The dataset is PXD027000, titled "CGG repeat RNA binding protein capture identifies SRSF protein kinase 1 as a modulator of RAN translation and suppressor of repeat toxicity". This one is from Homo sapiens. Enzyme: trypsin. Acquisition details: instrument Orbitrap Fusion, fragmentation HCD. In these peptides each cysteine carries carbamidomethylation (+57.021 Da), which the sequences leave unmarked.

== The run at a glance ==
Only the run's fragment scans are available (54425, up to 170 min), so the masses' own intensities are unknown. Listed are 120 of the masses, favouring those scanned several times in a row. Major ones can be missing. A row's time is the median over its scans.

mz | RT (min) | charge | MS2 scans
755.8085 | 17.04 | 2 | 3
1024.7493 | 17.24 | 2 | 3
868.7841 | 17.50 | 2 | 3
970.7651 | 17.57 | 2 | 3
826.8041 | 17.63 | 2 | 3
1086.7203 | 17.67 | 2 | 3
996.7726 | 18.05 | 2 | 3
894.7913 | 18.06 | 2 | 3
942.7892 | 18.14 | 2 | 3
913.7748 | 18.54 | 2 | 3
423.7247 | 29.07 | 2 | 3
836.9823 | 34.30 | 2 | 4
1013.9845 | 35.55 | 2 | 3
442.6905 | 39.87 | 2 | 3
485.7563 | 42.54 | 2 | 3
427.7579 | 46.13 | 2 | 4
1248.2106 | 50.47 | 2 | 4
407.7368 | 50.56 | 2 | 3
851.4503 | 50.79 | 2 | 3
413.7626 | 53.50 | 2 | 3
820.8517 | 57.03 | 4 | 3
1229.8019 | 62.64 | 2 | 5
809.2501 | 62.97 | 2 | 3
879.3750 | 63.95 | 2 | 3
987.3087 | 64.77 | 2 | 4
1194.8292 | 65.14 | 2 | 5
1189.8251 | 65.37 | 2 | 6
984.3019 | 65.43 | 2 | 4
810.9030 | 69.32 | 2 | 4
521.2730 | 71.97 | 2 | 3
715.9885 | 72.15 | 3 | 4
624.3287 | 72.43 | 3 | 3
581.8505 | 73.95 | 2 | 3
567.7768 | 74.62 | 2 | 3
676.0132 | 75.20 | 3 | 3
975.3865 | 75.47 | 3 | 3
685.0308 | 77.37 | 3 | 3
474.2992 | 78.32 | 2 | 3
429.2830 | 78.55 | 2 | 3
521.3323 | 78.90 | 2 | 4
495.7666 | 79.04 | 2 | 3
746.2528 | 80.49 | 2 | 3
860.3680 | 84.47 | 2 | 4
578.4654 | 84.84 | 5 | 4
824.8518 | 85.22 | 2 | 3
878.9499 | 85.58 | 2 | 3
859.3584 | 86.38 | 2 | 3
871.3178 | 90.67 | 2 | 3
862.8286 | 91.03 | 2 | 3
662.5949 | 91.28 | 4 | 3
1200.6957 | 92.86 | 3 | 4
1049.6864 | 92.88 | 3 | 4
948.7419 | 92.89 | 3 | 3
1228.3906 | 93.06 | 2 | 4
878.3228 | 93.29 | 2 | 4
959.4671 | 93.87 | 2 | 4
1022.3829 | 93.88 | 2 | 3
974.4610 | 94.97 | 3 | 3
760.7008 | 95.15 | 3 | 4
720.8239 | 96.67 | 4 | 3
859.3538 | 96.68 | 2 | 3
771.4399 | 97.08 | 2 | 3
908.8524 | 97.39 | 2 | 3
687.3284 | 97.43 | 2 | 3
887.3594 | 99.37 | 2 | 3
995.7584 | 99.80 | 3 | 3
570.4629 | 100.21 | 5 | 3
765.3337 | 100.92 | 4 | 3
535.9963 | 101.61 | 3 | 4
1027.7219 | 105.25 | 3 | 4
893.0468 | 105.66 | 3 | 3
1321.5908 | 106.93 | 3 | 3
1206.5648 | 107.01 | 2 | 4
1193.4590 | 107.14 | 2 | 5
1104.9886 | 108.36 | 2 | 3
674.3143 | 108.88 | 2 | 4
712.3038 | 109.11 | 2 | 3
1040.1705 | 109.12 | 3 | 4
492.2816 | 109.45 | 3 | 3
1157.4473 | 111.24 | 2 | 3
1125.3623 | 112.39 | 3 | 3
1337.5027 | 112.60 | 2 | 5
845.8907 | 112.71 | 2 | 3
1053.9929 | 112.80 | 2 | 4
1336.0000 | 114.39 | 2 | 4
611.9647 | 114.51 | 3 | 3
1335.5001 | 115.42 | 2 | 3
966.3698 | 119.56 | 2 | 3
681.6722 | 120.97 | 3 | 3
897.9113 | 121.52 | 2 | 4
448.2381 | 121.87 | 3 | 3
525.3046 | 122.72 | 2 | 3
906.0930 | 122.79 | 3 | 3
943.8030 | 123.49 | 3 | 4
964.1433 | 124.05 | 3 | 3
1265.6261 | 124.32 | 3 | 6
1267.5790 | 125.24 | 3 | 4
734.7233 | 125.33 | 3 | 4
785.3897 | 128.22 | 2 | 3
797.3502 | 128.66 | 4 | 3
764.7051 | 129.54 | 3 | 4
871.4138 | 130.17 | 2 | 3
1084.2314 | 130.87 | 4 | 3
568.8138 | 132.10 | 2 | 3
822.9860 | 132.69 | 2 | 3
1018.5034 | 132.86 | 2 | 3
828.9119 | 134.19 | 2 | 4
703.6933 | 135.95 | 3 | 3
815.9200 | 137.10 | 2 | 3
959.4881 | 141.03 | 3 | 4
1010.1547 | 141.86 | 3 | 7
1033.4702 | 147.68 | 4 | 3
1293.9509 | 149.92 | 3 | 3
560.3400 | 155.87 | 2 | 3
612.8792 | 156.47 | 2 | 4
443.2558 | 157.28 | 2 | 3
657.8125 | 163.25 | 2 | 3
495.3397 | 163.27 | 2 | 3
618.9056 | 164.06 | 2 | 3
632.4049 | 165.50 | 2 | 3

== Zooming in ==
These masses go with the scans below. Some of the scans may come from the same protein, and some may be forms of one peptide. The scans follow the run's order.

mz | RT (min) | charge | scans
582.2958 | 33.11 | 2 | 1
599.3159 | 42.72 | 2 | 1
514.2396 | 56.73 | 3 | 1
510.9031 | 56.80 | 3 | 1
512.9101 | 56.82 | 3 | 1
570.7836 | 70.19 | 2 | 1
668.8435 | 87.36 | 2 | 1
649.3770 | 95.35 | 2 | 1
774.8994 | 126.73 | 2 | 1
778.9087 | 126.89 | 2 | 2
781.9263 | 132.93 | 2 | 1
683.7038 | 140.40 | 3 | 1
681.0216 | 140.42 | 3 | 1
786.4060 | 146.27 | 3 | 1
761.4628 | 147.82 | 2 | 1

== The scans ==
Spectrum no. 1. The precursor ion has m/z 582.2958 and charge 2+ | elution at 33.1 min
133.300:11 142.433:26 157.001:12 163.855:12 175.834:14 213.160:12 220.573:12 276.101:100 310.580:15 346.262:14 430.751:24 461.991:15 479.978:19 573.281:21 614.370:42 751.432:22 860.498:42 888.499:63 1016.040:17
Proposed sequence: K[Label:13C(6)15N(2)]R[Label:13C(6)15N(4)]VPDHHPC
How sure: tentative
Fragment ions: 276.101 (y2), 573.281 (parent-H2O++), 614.370 (b5), 751.432 (b6), 860.498 (a7), 888.499 (b7)

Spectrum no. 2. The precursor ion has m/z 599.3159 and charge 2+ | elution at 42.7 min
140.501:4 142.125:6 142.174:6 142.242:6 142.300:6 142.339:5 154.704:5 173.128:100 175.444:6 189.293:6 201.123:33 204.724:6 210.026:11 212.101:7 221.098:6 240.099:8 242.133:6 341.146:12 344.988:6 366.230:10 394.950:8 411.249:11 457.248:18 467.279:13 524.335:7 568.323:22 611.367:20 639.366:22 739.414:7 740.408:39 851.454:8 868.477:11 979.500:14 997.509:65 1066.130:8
Proposed sequence: TVEQTATTTNK[Label:2H(4)]
How sure: confident
Fragment ions: 173.128 (a2), 201.123 (b2), 366.230 (y3), 467.279 (y4), 568.323 (y5), 639.366 (y6), 740.408 (y7), 851.454 (y8-NH3), 868.477 (y8), 979.500 (y9-H2O), 997.509 (y9)

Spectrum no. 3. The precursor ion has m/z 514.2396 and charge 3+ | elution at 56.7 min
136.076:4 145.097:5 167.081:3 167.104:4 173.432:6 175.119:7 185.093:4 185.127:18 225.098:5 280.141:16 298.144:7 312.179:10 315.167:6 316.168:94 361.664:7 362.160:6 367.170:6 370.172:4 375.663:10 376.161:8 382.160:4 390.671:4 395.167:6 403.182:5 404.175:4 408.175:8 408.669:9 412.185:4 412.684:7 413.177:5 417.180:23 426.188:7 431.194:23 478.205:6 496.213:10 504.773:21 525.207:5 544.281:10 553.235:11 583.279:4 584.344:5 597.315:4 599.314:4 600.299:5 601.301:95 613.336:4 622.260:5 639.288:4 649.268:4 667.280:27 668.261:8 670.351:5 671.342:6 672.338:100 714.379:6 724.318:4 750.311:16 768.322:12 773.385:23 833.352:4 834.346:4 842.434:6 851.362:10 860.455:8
Proposed sequence: AAHSEGNTTAGLDMR[Label:13C(6)15N(4)]
How sure: confident
Fragment ions: 185.127 (y1), 225.098 (int HS), 280.141 (b3), 316.168 (y2), 367.170 (b4), 375.663 (b8-H2O++), 417.180 (int GLDM), 426.188 (b9-H2O++), 431.194 (y3), 478.205 (b5-H2O), 496.213 (b5), 544.281 (y4), 553.235 (b6), 601.301 (y5), 639.288 (a7), 649.268 (b7-H2O), 667.280 (b7), 672.338 (y6), 750.311 (b8-H2O), 768.322 (b8), 773.385 (y7), 851.362 (b9-H2O)

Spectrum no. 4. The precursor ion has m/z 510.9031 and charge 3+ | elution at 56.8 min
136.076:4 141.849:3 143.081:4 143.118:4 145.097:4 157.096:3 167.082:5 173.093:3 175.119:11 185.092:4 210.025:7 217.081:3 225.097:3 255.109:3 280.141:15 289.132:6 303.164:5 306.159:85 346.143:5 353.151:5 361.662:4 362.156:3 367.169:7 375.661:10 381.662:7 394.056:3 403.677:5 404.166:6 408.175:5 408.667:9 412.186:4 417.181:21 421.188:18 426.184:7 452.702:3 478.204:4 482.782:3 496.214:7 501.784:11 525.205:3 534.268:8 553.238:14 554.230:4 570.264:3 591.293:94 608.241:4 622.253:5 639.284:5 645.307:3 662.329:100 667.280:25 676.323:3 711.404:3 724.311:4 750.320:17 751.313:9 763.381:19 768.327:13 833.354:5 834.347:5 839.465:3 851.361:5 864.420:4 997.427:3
Against scan 3, the neutral mass is about 10.01 Da lighter. Recurring here: scan 3's b3, b4, b5, b6, b7 and b8. Shifted by that mass: scan 3's y1 to 175.119, y2 to 306.159, y3 to 421.188, y4 to 534.268, y5 to 591.293.
Proposed sequence: AAHSEGNTTAGLDMR
How sure: confident
Fragment ions: 143.081 (b2), 145.097 (int TA-CO), 173.093 (int TA), 175.119 (y1), 217.081 (int SE), 225.097 (int HS), 280.141 (b3), 289.132 (y2-NH3), 306.159 (y2), 367.169 (b4), 375.661 (b8-H2O++), 404.166 (y3-NH3), 417.181 (int GLDM), 421.188 (y3), 426.184 (b9-H2O++), 478.204 (b5-H2O), 496.214 (b5), 534.268 (y4), 553.238 (b6), 591.293 (y5), 639.284 (a7), 645.307 (y6-NH3), 662.329 (y6), 667.280 (b7), 750.320 (b8-H2O), 763.381 (y7), 768.327 (b8), 851.361 (b9-H2O), 864.420 (y8), 997.427 (b11)

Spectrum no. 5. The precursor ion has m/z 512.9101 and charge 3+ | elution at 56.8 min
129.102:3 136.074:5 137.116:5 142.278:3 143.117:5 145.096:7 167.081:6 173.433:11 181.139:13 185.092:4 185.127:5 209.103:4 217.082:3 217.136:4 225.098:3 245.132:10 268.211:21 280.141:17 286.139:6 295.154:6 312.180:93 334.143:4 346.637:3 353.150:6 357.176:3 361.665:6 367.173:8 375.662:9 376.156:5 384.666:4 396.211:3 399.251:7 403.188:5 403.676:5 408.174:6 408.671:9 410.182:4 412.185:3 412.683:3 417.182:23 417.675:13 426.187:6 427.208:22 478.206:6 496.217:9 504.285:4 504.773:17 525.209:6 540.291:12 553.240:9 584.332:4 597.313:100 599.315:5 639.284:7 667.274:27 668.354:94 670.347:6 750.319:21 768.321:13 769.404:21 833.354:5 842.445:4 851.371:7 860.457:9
Compared with scan 4, this peptide measures about 6.02 Da heavier. Recurring here: that scan's b3, b4, b5, b6, b7 and b8. Shifted by that mass: that scan's y1 to 181.139, y2 to 312.180, y3 to 427.208, y4 to 540.291, y5 to 597.313.
Proposed sequence: AAHSEGNTTAGLDMR[Label:13C(6)]
How sure: confident
Fragment ions: 181.139 (y1), 209.103 (int AH), 217.082 (int SE), 225.098 (int HS), 280.141 (b3), 286.139 (int GLD), 295.154 (y2-NH3), 312.180 (y2), 334.143 (b7++), 357.176 (int AGLD), 367.173 (b4), 375.662 (b8-H2O++), 376.156 (b8-NH3++), 384.666 (b8++), 410.182 (y3-NH3), 417.182 (int GLDM), 426.187 (b9-H2O++), 427.208 (y3), 478.206 (b5-H2O), 496.217 (b5), 540.291 (y4), 553.240 (b6), 597.313 (y5), 639.284 (a7), 667.274 (b7), 668.354 (y6), 750.319 (b8-H2O), 768.321 (b8), 769.404 (y7), 851.371 (b9-H2O)

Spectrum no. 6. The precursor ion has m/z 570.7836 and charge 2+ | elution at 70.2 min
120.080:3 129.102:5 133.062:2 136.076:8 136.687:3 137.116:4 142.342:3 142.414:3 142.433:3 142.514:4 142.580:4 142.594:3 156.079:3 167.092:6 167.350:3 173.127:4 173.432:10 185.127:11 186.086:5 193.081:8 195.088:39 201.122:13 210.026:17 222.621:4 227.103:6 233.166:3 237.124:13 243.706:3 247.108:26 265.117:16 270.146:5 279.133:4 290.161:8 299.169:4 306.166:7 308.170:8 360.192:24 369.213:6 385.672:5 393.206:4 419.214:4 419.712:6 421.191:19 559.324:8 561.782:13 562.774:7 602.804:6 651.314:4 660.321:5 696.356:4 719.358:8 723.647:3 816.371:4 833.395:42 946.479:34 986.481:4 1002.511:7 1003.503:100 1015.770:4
Proposed sequence: HGINCFINR[Label:13C(6)15N(4)]
How sure: confident
Fragment ions: 120.080 (imm. F), 167.092 (a2), 185.127 (y1), 195.088 (b2), 290.161 (b3-H2O), 299.169 (y2), 308.170 (b3), 421.191 (int CFI), 559.324 (y4), 561.782 (parent-H2O++), 719.358 (y5), 816.371 (y6-NH3), 833.395 (y6), 946.479 (y7), 986.481 (y8-NH3), 1003.503 (y8)

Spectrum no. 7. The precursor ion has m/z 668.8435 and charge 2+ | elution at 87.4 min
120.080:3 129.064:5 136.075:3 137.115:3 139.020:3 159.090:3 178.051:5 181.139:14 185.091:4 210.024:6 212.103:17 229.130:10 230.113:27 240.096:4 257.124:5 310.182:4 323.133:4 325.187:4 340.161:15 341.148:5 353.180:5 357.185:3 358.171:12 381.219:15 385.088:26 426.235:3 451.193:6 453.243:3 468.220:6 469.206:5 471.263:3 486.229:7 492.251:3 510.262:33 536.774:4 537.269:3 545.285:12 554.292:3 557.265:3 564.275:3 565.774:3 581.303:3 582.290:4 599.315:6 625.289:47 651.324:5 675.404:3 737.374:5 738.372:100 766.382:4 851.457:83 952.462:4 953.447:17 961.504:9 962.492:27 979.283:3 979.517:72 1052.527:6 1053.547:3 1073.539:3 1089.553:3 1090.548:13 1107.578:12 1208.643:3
Proposed sequence: GATQQILDEAER[Label:13C(6)]
How sure: confident
Fragment ions: 129.064 (b2), 181.139 (y1), 212.103 (b3-H2O), 229.130 (int QQ-CO), 230.113 (b3), 257.124 (int QQ), 310.182 (y2), 340.161 (b4-H2O), 341.148 (b4-NH3), 358.171 (b4), 381.219 (y3), 426.235 (y7++), 468.220 (b5-H2O), 469.206 (b5-NH3), 486.229 (b5), 492.251 (y4-H2O), 510.262 (y4), 545.285 (y9-H2O++), 554.292 (y9++), 581.303 (b6-H2O), 582.290 (b6-NH3), 599.315 (b6), 625.289 (y5), 738.372 (y6), 851.457 (y7), 961.504 (y8-H2O), 962.492 (y8-NH3), 979.517 (y8), 1090.548 (y9-NH3), 1107.578 (y9)

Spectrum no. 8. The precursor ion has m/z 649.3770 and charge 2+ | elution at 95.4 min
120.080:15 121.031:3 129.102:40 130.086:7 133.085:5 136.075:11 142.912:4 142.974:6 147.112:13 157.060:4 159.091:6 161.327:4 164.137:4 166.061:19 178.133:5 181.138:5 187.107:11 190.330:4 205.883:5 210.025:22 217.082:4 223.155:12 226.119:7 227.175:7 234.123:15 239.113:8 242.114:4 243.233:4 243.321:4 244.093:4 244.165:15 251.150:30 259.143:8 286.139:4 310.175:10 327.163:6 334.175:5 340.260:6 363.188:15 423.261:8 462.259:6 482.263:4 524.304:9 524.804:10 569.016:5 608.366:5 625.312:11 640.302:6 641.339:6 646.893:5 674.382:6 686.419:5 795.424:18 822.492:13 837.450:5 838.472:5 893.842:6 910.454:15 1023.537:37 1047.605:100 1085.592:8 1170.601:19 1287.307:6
Proposed sequence: IHPQTIIAGWR[Label:13C(6)]
How sure: tentative
Fragment ions: 159.091 (imm. W), 181.138 (y1), 223.155 (a2), 251.150 (b2), 524.304 (y9++), 524.804 (y9++ M+1), 608.366 (y5), 822.492 (y7), 1047.605 (y9)

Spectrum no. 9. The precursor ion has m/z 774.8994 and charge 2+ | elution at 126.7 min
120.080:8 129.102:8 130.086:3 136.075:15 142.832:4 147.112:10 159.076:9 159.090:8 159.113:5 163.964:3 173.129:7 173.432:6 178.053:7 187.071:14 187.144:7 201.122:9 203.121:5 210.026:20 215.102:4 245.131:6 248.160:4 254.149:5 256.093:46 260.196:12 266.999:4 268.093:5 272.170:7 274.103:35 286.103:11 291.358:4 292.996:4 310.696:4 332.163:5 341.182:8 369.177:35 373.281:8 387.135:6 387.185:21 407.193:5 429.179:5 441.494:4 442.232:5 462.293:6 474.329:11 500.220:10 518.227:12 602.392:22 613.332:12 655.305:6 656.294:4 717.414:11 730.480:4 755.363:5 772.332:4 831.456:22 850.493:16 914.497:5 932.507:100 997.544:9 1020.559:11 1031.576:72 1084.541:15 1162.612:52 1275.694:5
Proposed sequence: DASLMVTNDGATILK
How sure: confident
Fragment ions: 129.102 (y1-H2O), 130.086 (y1-NH3), 147.112 (y1), 159.076 (a2), 173.129 (int SL-CO), 187.071 (b2), 201.122 (int SL), 245.131 (int LM), 256.093 (b3-H2O), 260.196 (y2), 274.103 (b3), 332.163 (int SLM), 369.177 (b4-H2O), 373.281 (y3), 387.185 (b4), 474.329 (y4), 500.220 (b5-H2O), 518.227 (b5), 602.392 (y6), 717.414 (y7), 831.456 (y8), 914.497 (y9-H2O), 932.507 (y9), 1031.576 (y10), 1162.612 (y11), 1275.694 (y12)

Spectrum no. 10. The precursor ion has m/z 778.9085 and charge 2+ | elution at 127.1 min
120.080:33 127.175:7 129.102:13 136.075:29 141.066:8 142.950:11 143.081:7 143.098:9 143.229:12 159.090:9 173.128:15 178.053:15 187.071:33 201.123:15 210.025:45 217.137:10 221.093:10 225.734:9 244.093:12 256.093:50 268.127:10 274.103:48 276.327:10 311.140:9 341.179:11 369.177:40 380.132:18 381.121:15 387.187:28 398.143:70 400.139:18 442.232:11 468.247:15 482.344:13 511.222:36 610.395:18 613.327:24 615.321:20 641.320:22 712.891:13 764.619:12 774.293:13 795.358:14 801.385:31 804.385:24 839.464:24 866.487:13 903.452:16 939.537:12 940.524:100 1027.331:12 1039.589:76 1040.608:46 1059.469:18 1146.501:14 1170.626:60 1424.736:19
Compared with scan 9, the neutral mass is about 8.02 Da heavier. Recurring here: that scan's b2, b3 and b4. Shifted by that mass: that scan's y4 to 482.344, y8 to 839.464, y9 to 940.524, y10 to 1039.589, y11 to 1170.626.
Proposed sequence: DASLMVTNDGATILK[Label:13C(6)15N(2)]
How sure: confident
Fragment ions: 187.071 (b2), 244.093 (int DGA), 256.093 (b3-H2O), 274.103 (b3), 369.177 (b4-H2O), 387.187 (b4), 482.344 (y4), 610.395 (y6), 712.891 (y14-NH3++), 839.464 (y8), 940.524 (y9), 1039.589 (y10), 1170.626 (y11), 1424.736 (y14-NH3)

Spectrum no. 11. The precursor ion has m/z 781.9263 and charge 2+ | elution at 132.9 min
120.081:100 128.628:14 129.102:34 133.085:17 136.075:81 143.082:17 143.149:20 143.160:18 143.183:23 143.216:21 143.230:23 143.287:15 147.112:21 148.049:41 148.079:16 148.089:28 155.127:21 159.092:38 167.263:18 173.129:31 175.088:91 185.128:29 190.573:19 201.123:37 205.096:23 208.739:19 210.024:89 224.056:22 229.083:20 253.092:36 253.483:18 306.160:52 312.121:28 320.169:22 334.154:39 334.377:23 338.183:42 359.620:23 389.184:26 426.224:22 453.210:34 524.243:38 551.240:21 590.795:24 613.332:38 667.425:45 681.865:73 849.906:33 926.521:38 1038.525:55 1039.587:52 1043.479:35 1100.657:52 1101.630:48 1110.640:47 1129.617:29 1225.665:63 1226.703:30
Proposed sequence: SLHDALCVLAQTVK[Label:13C(6)15N(2)]
How sure: confident
Fragment ions: 155.127 (y1), 173.129 (a2), 201.123 (b2), 320.169 (b3-H2O), 338.183 (b3), 453.210 (b4), 524.243 (b5), 613.332 (y11++), 667.425 (y6), 681.865 (y12++), 926.521 (y8), 1039.587 (y9), 1110.640 (y10), 1225.665 (y11)

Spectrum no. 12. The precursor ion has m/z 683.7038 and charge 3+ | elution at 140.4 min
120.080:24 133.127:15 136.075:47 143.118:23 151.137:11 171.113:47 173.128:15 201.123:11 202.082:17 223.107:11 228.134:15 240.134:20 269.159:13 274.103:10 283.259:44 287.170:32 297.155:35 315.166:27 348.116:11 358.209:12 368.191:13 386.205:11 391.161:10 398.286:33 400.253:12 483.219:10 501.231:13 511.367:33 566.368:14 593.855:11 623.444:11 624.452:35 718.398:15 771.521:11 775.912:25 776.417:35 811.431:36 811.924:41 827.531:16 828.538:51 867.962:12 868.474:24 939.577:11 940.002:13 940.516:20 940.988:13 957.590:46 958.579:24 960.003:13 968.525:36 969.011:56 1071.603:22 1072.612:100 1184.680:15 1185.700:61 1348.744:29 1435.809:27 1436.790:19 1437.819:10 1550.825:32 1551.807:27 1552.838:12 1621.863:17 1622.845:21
Proposed sequence: LGGSLADSYLDEGFLLDK[Label:2H(4)]K[Label:2H(4)]
How sure: confident
Fragment ions: 120.080 (imm. F), 133.127 (y1-H2O), 136.075 (imm. Y), 143.118 (a2), 151.137 (y1), 171.113 (b2), 173.128 (int SL-CO), 201.123 (int SL), 202.082 (int GGS), 228.134 (b3), 274.103 (int ADS), 283.259 (y2), 287.170 (a4), 297.155 (b4-H2O), 315.166 (b4), 398.286 (y3), 511.367 (y4), 624.452 (y5), 718.398 (y12++), 771.521 (y6), 775.912 (y13++), 776.417 (y13++ M+1), 811.431 (y14++), 828.538 (y7), 867.962 (y15++), 939.577 (y8-H2O), 940.002 (y17++), 940.988 (b18-H2O++), 957.590 (y8), 960.003 (y18-NH3++), 968.525 (y18++), 1072.612 (y9), 1185.700 (y10), 1348.744 (y11), 1435.809 (y12), 1550.825 (y13), 1621.863 (y14)

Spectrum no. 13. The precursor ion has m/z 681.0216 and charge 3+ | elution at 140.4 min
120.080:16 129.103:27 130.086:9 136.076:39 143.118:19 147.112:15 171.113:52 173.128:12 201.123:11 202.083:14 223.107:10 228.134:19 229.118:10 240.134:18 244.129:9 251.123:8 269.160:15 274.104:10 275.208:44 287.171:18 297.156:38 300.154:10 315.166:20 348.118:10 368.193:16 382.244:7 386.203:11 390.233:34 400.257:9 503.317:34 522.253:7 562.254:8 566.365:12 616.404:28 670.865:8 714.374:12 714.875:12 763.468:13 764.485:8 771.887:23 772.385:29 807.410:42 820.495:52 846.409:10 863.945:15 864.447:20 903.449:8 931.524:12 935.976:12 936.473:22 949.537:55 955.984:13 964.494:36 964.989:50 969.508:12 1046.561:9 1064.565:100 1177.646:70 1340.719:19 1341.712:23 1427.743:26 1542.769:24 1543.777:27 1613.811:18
Against scan 12, this peptide measures about 8.05 Da lighter. Recurring here: scan 12's b2, b3 and b4. Shifted by that mass: that scan's y2 to 275.208, y3 to 390.233, y4 to 503.317, y5 to 616.404, y6 to 763.468.
Proposed sequence: LGGSLADSYLDEGFLLDKK
How sure: confident
Fragment ions: 120.080 (imm. F), 129.103 (y1-H2O), 130.086 (y1-NH3), 136.076 (imm. Y), 143.118 (a2), 147.112 (y1), 171.113 (b2), 173.128 (int SL-CO), 201.123 (int SL), 202.083 (int GGS), 228.134 (b3), 229.118 (int LD), 244.129 (int DK), 274.104 (int ADS), 275.208 (y2), 287.171 (a4), 297.156 (b4-H2O), 300.154 (int LAD), 315.166 (b4), 382.244 (y6++), 390.233 (y3), 503.317 (y4), 616.404 (y5), 670.865 (y11++), 714.374 (y12++), 714.875 (y12++ M+1), 763.468 (y6), 771.887 (y13++), 772.385 (y13++ M+1), 807.410 (y14++), 820.495 (y7), 846.409 (b9-H2O), 863.945 (y15++), 864.447 (y15++ M+1), 931.524 (y8-H2O), 935.976 (y17++), 936.473 (y17++ M+1), 949.537 (y8), 955.984 (y18-NH3++), 964.494 (y18++), 964.989 (y18++ M+1), 1046.561 (y9-H2O), 1064.565 (y9), 1177.646 (y10), 1340.719 (y11), 1341.712 (y11 M+1), 1427.743 (y12), 1542.769 (y13), 1543.777 (y13 M+1), 1613.811 (y14)

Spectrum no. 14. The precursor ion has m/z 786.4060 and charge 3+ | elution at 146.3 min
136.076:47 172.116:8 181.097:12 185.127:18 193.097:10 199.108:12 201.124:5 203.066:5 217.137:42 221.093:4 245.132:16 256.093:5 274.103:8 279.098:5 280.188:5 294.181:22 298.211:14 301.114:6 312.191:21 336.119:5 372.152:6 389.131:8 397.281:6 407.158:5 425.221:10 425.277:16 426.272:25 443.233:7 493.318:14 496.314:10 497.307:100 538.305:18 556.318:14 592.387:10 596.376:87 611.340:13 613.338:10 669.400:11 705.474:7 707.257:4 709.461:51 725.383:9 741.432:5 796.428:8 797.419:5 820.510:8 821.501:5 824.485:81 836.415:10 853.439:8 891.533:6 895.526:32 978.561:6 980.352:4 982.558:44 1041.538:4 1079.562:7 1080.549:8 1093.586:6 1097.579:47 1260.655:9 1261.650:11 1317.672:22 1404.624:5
Proposed sequence: MLPTIIADNAGYDSADLVAQLR[Label:13C(6)15N(4)]
How sure: confident
Fragment ions: 136.076 (imm. Y), 181.097 (int PT-H2O), 185.127 (y1), 193.097 (int GY-CO), 199.108 (int PT), 203.066 (int DS), 217.137 (a2), 221.093 (int GY), 245.132 (b2), 256.093 (int DSA-H2O), 274.103 (int DSA), 279.098 (int YD), 294.181 (int LPT-H2O), 298.211 (y2), 301.114 (int ADN), 312.191 (int LPT), 336.119 (int GYD), 372.152 (int ADNA), 389.131 (int DSAD), 407.158 (int AGYD), 425.221 (b4-H2O), 425.277 (int LPTI), 426.272 (y3), 443.233 (b4), 496.314 (int PTIIA), 497.307 (y4), 538.305 (b5-H2O), 556.318 (b5), 596.376 (y5), 611.340 (int PTIIAD), 669.400 (b6), 709.461 (y6), 824.485 (y7), 895.526 (y8), 982.558 (y9), 1079.562 (b11-H2O), 1080.549 (b11-NH3), 1097.579 (b11), 1260.655 (y11), 1261.650 (y11 M+1), 1317.672 (y12)

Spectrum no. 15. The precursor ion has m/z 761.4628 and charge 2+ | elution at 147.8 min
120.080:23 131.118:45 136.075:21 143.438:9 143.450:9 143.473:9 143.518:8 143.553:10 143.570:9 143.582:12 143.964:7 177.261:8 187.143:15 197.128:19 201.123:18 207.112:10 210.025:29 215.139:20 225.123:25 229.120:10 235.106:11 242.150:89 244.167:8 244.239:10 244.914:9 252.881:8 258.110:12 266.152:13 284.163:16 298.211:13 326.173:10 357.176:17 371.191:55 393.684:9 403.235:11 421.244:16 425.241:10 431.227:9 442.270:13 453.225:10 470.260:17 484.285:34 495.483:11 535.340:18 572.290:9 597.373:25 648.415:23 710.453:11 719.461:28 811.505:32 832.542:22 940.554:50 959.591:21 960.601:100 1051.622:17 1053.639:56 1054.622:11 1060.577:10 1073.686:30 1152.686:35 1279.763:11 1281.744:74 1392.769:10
Proposed sequence: LTSFIGAIAIGDLVK[Label:2H(4)]
How sure: confident
Fragment ions: 120.080 (imm. F), 187.143 (a2), 197.128 (b2-H2O), 215.139 (b2), 242.150 (int IGA), 284.163 (b3-H2O), 298.211 (int IAI), 357.176 (int AIGD), 431.227 (b4-H2O), 535.340 (y5), 648.415 (y6), 719.461 (y7), 832.542 (y8), 960.601 (y10), 1073.686 (y11)

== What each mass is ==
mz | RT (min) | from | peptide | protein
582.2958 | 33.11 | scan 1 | K[Label:13C(6)15N(2)]R[Label:13C(6)15N(4)]VPDHHPC (only a guess) | CCT2, if the peptide is right
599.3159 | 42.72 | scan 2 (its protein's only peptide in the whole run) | TVEQTATTTNK[Label:2H(4)] | SNRPB2 (rests on one peptide)
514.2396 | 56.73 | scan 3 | AAHSEGNTTAGLDMR[Label:13C(6)15N(4)] | CCT2
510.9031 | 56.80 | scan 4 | AAHSEGNTTAGLDMR | CCT2
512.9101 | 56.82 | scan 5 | AAHSEGNTTAGLDMR[Label:13C(6)] | CCT2
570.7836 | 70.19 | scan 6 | HGINCFINR[Label:13C(6)15N(4)] | CCT2
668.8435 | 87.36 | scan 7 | GATQQILDEAER[Label:13C(6)] | CCT2
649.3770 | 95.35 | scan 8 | IHPQTIIAGWR[Label:13C(6)] (only a guess) | CCT2, if the peptide is right
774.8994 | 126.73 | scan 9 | DASLMVTNDGATILK | CCT2
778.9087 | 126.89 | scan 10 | DASLMVTNDGATILK[Label:13C(6)15N(2)] | CCT2
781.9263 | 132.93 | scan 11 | SLHDALCVLAQTVK[Label:13C(6)15N(2)] | CCT2
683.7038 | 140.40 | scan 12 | LGGSLADSYLDEGFLLDK[Label:2H(4)]K[Label:2H(4)] | CCT2
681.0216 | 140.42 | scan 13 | LGGSLADSYLDEGFLLDKK | CCT2
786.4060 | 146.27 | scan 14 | MLPTIIADNAGYDSADLVAQLR[Label:13C(6)15N(4)] | CCT2
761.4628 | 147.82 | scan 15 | LTSFIGAIAIGDLVK[Label:2H(4)] | CCT2

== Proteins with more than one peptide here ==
- Scans 3, 4, 5, 6, 7, 9, 10, 11, 12, 13, 14 and 15: 8 peptides of T-complex protein 1 subunit beta (CCT2, P78371). These scans cover residues 26-40, 58-72, 205-223, 285-293, 377-402 and 445-481 of its 535 residues. Scans 1 and 8 may belong here too.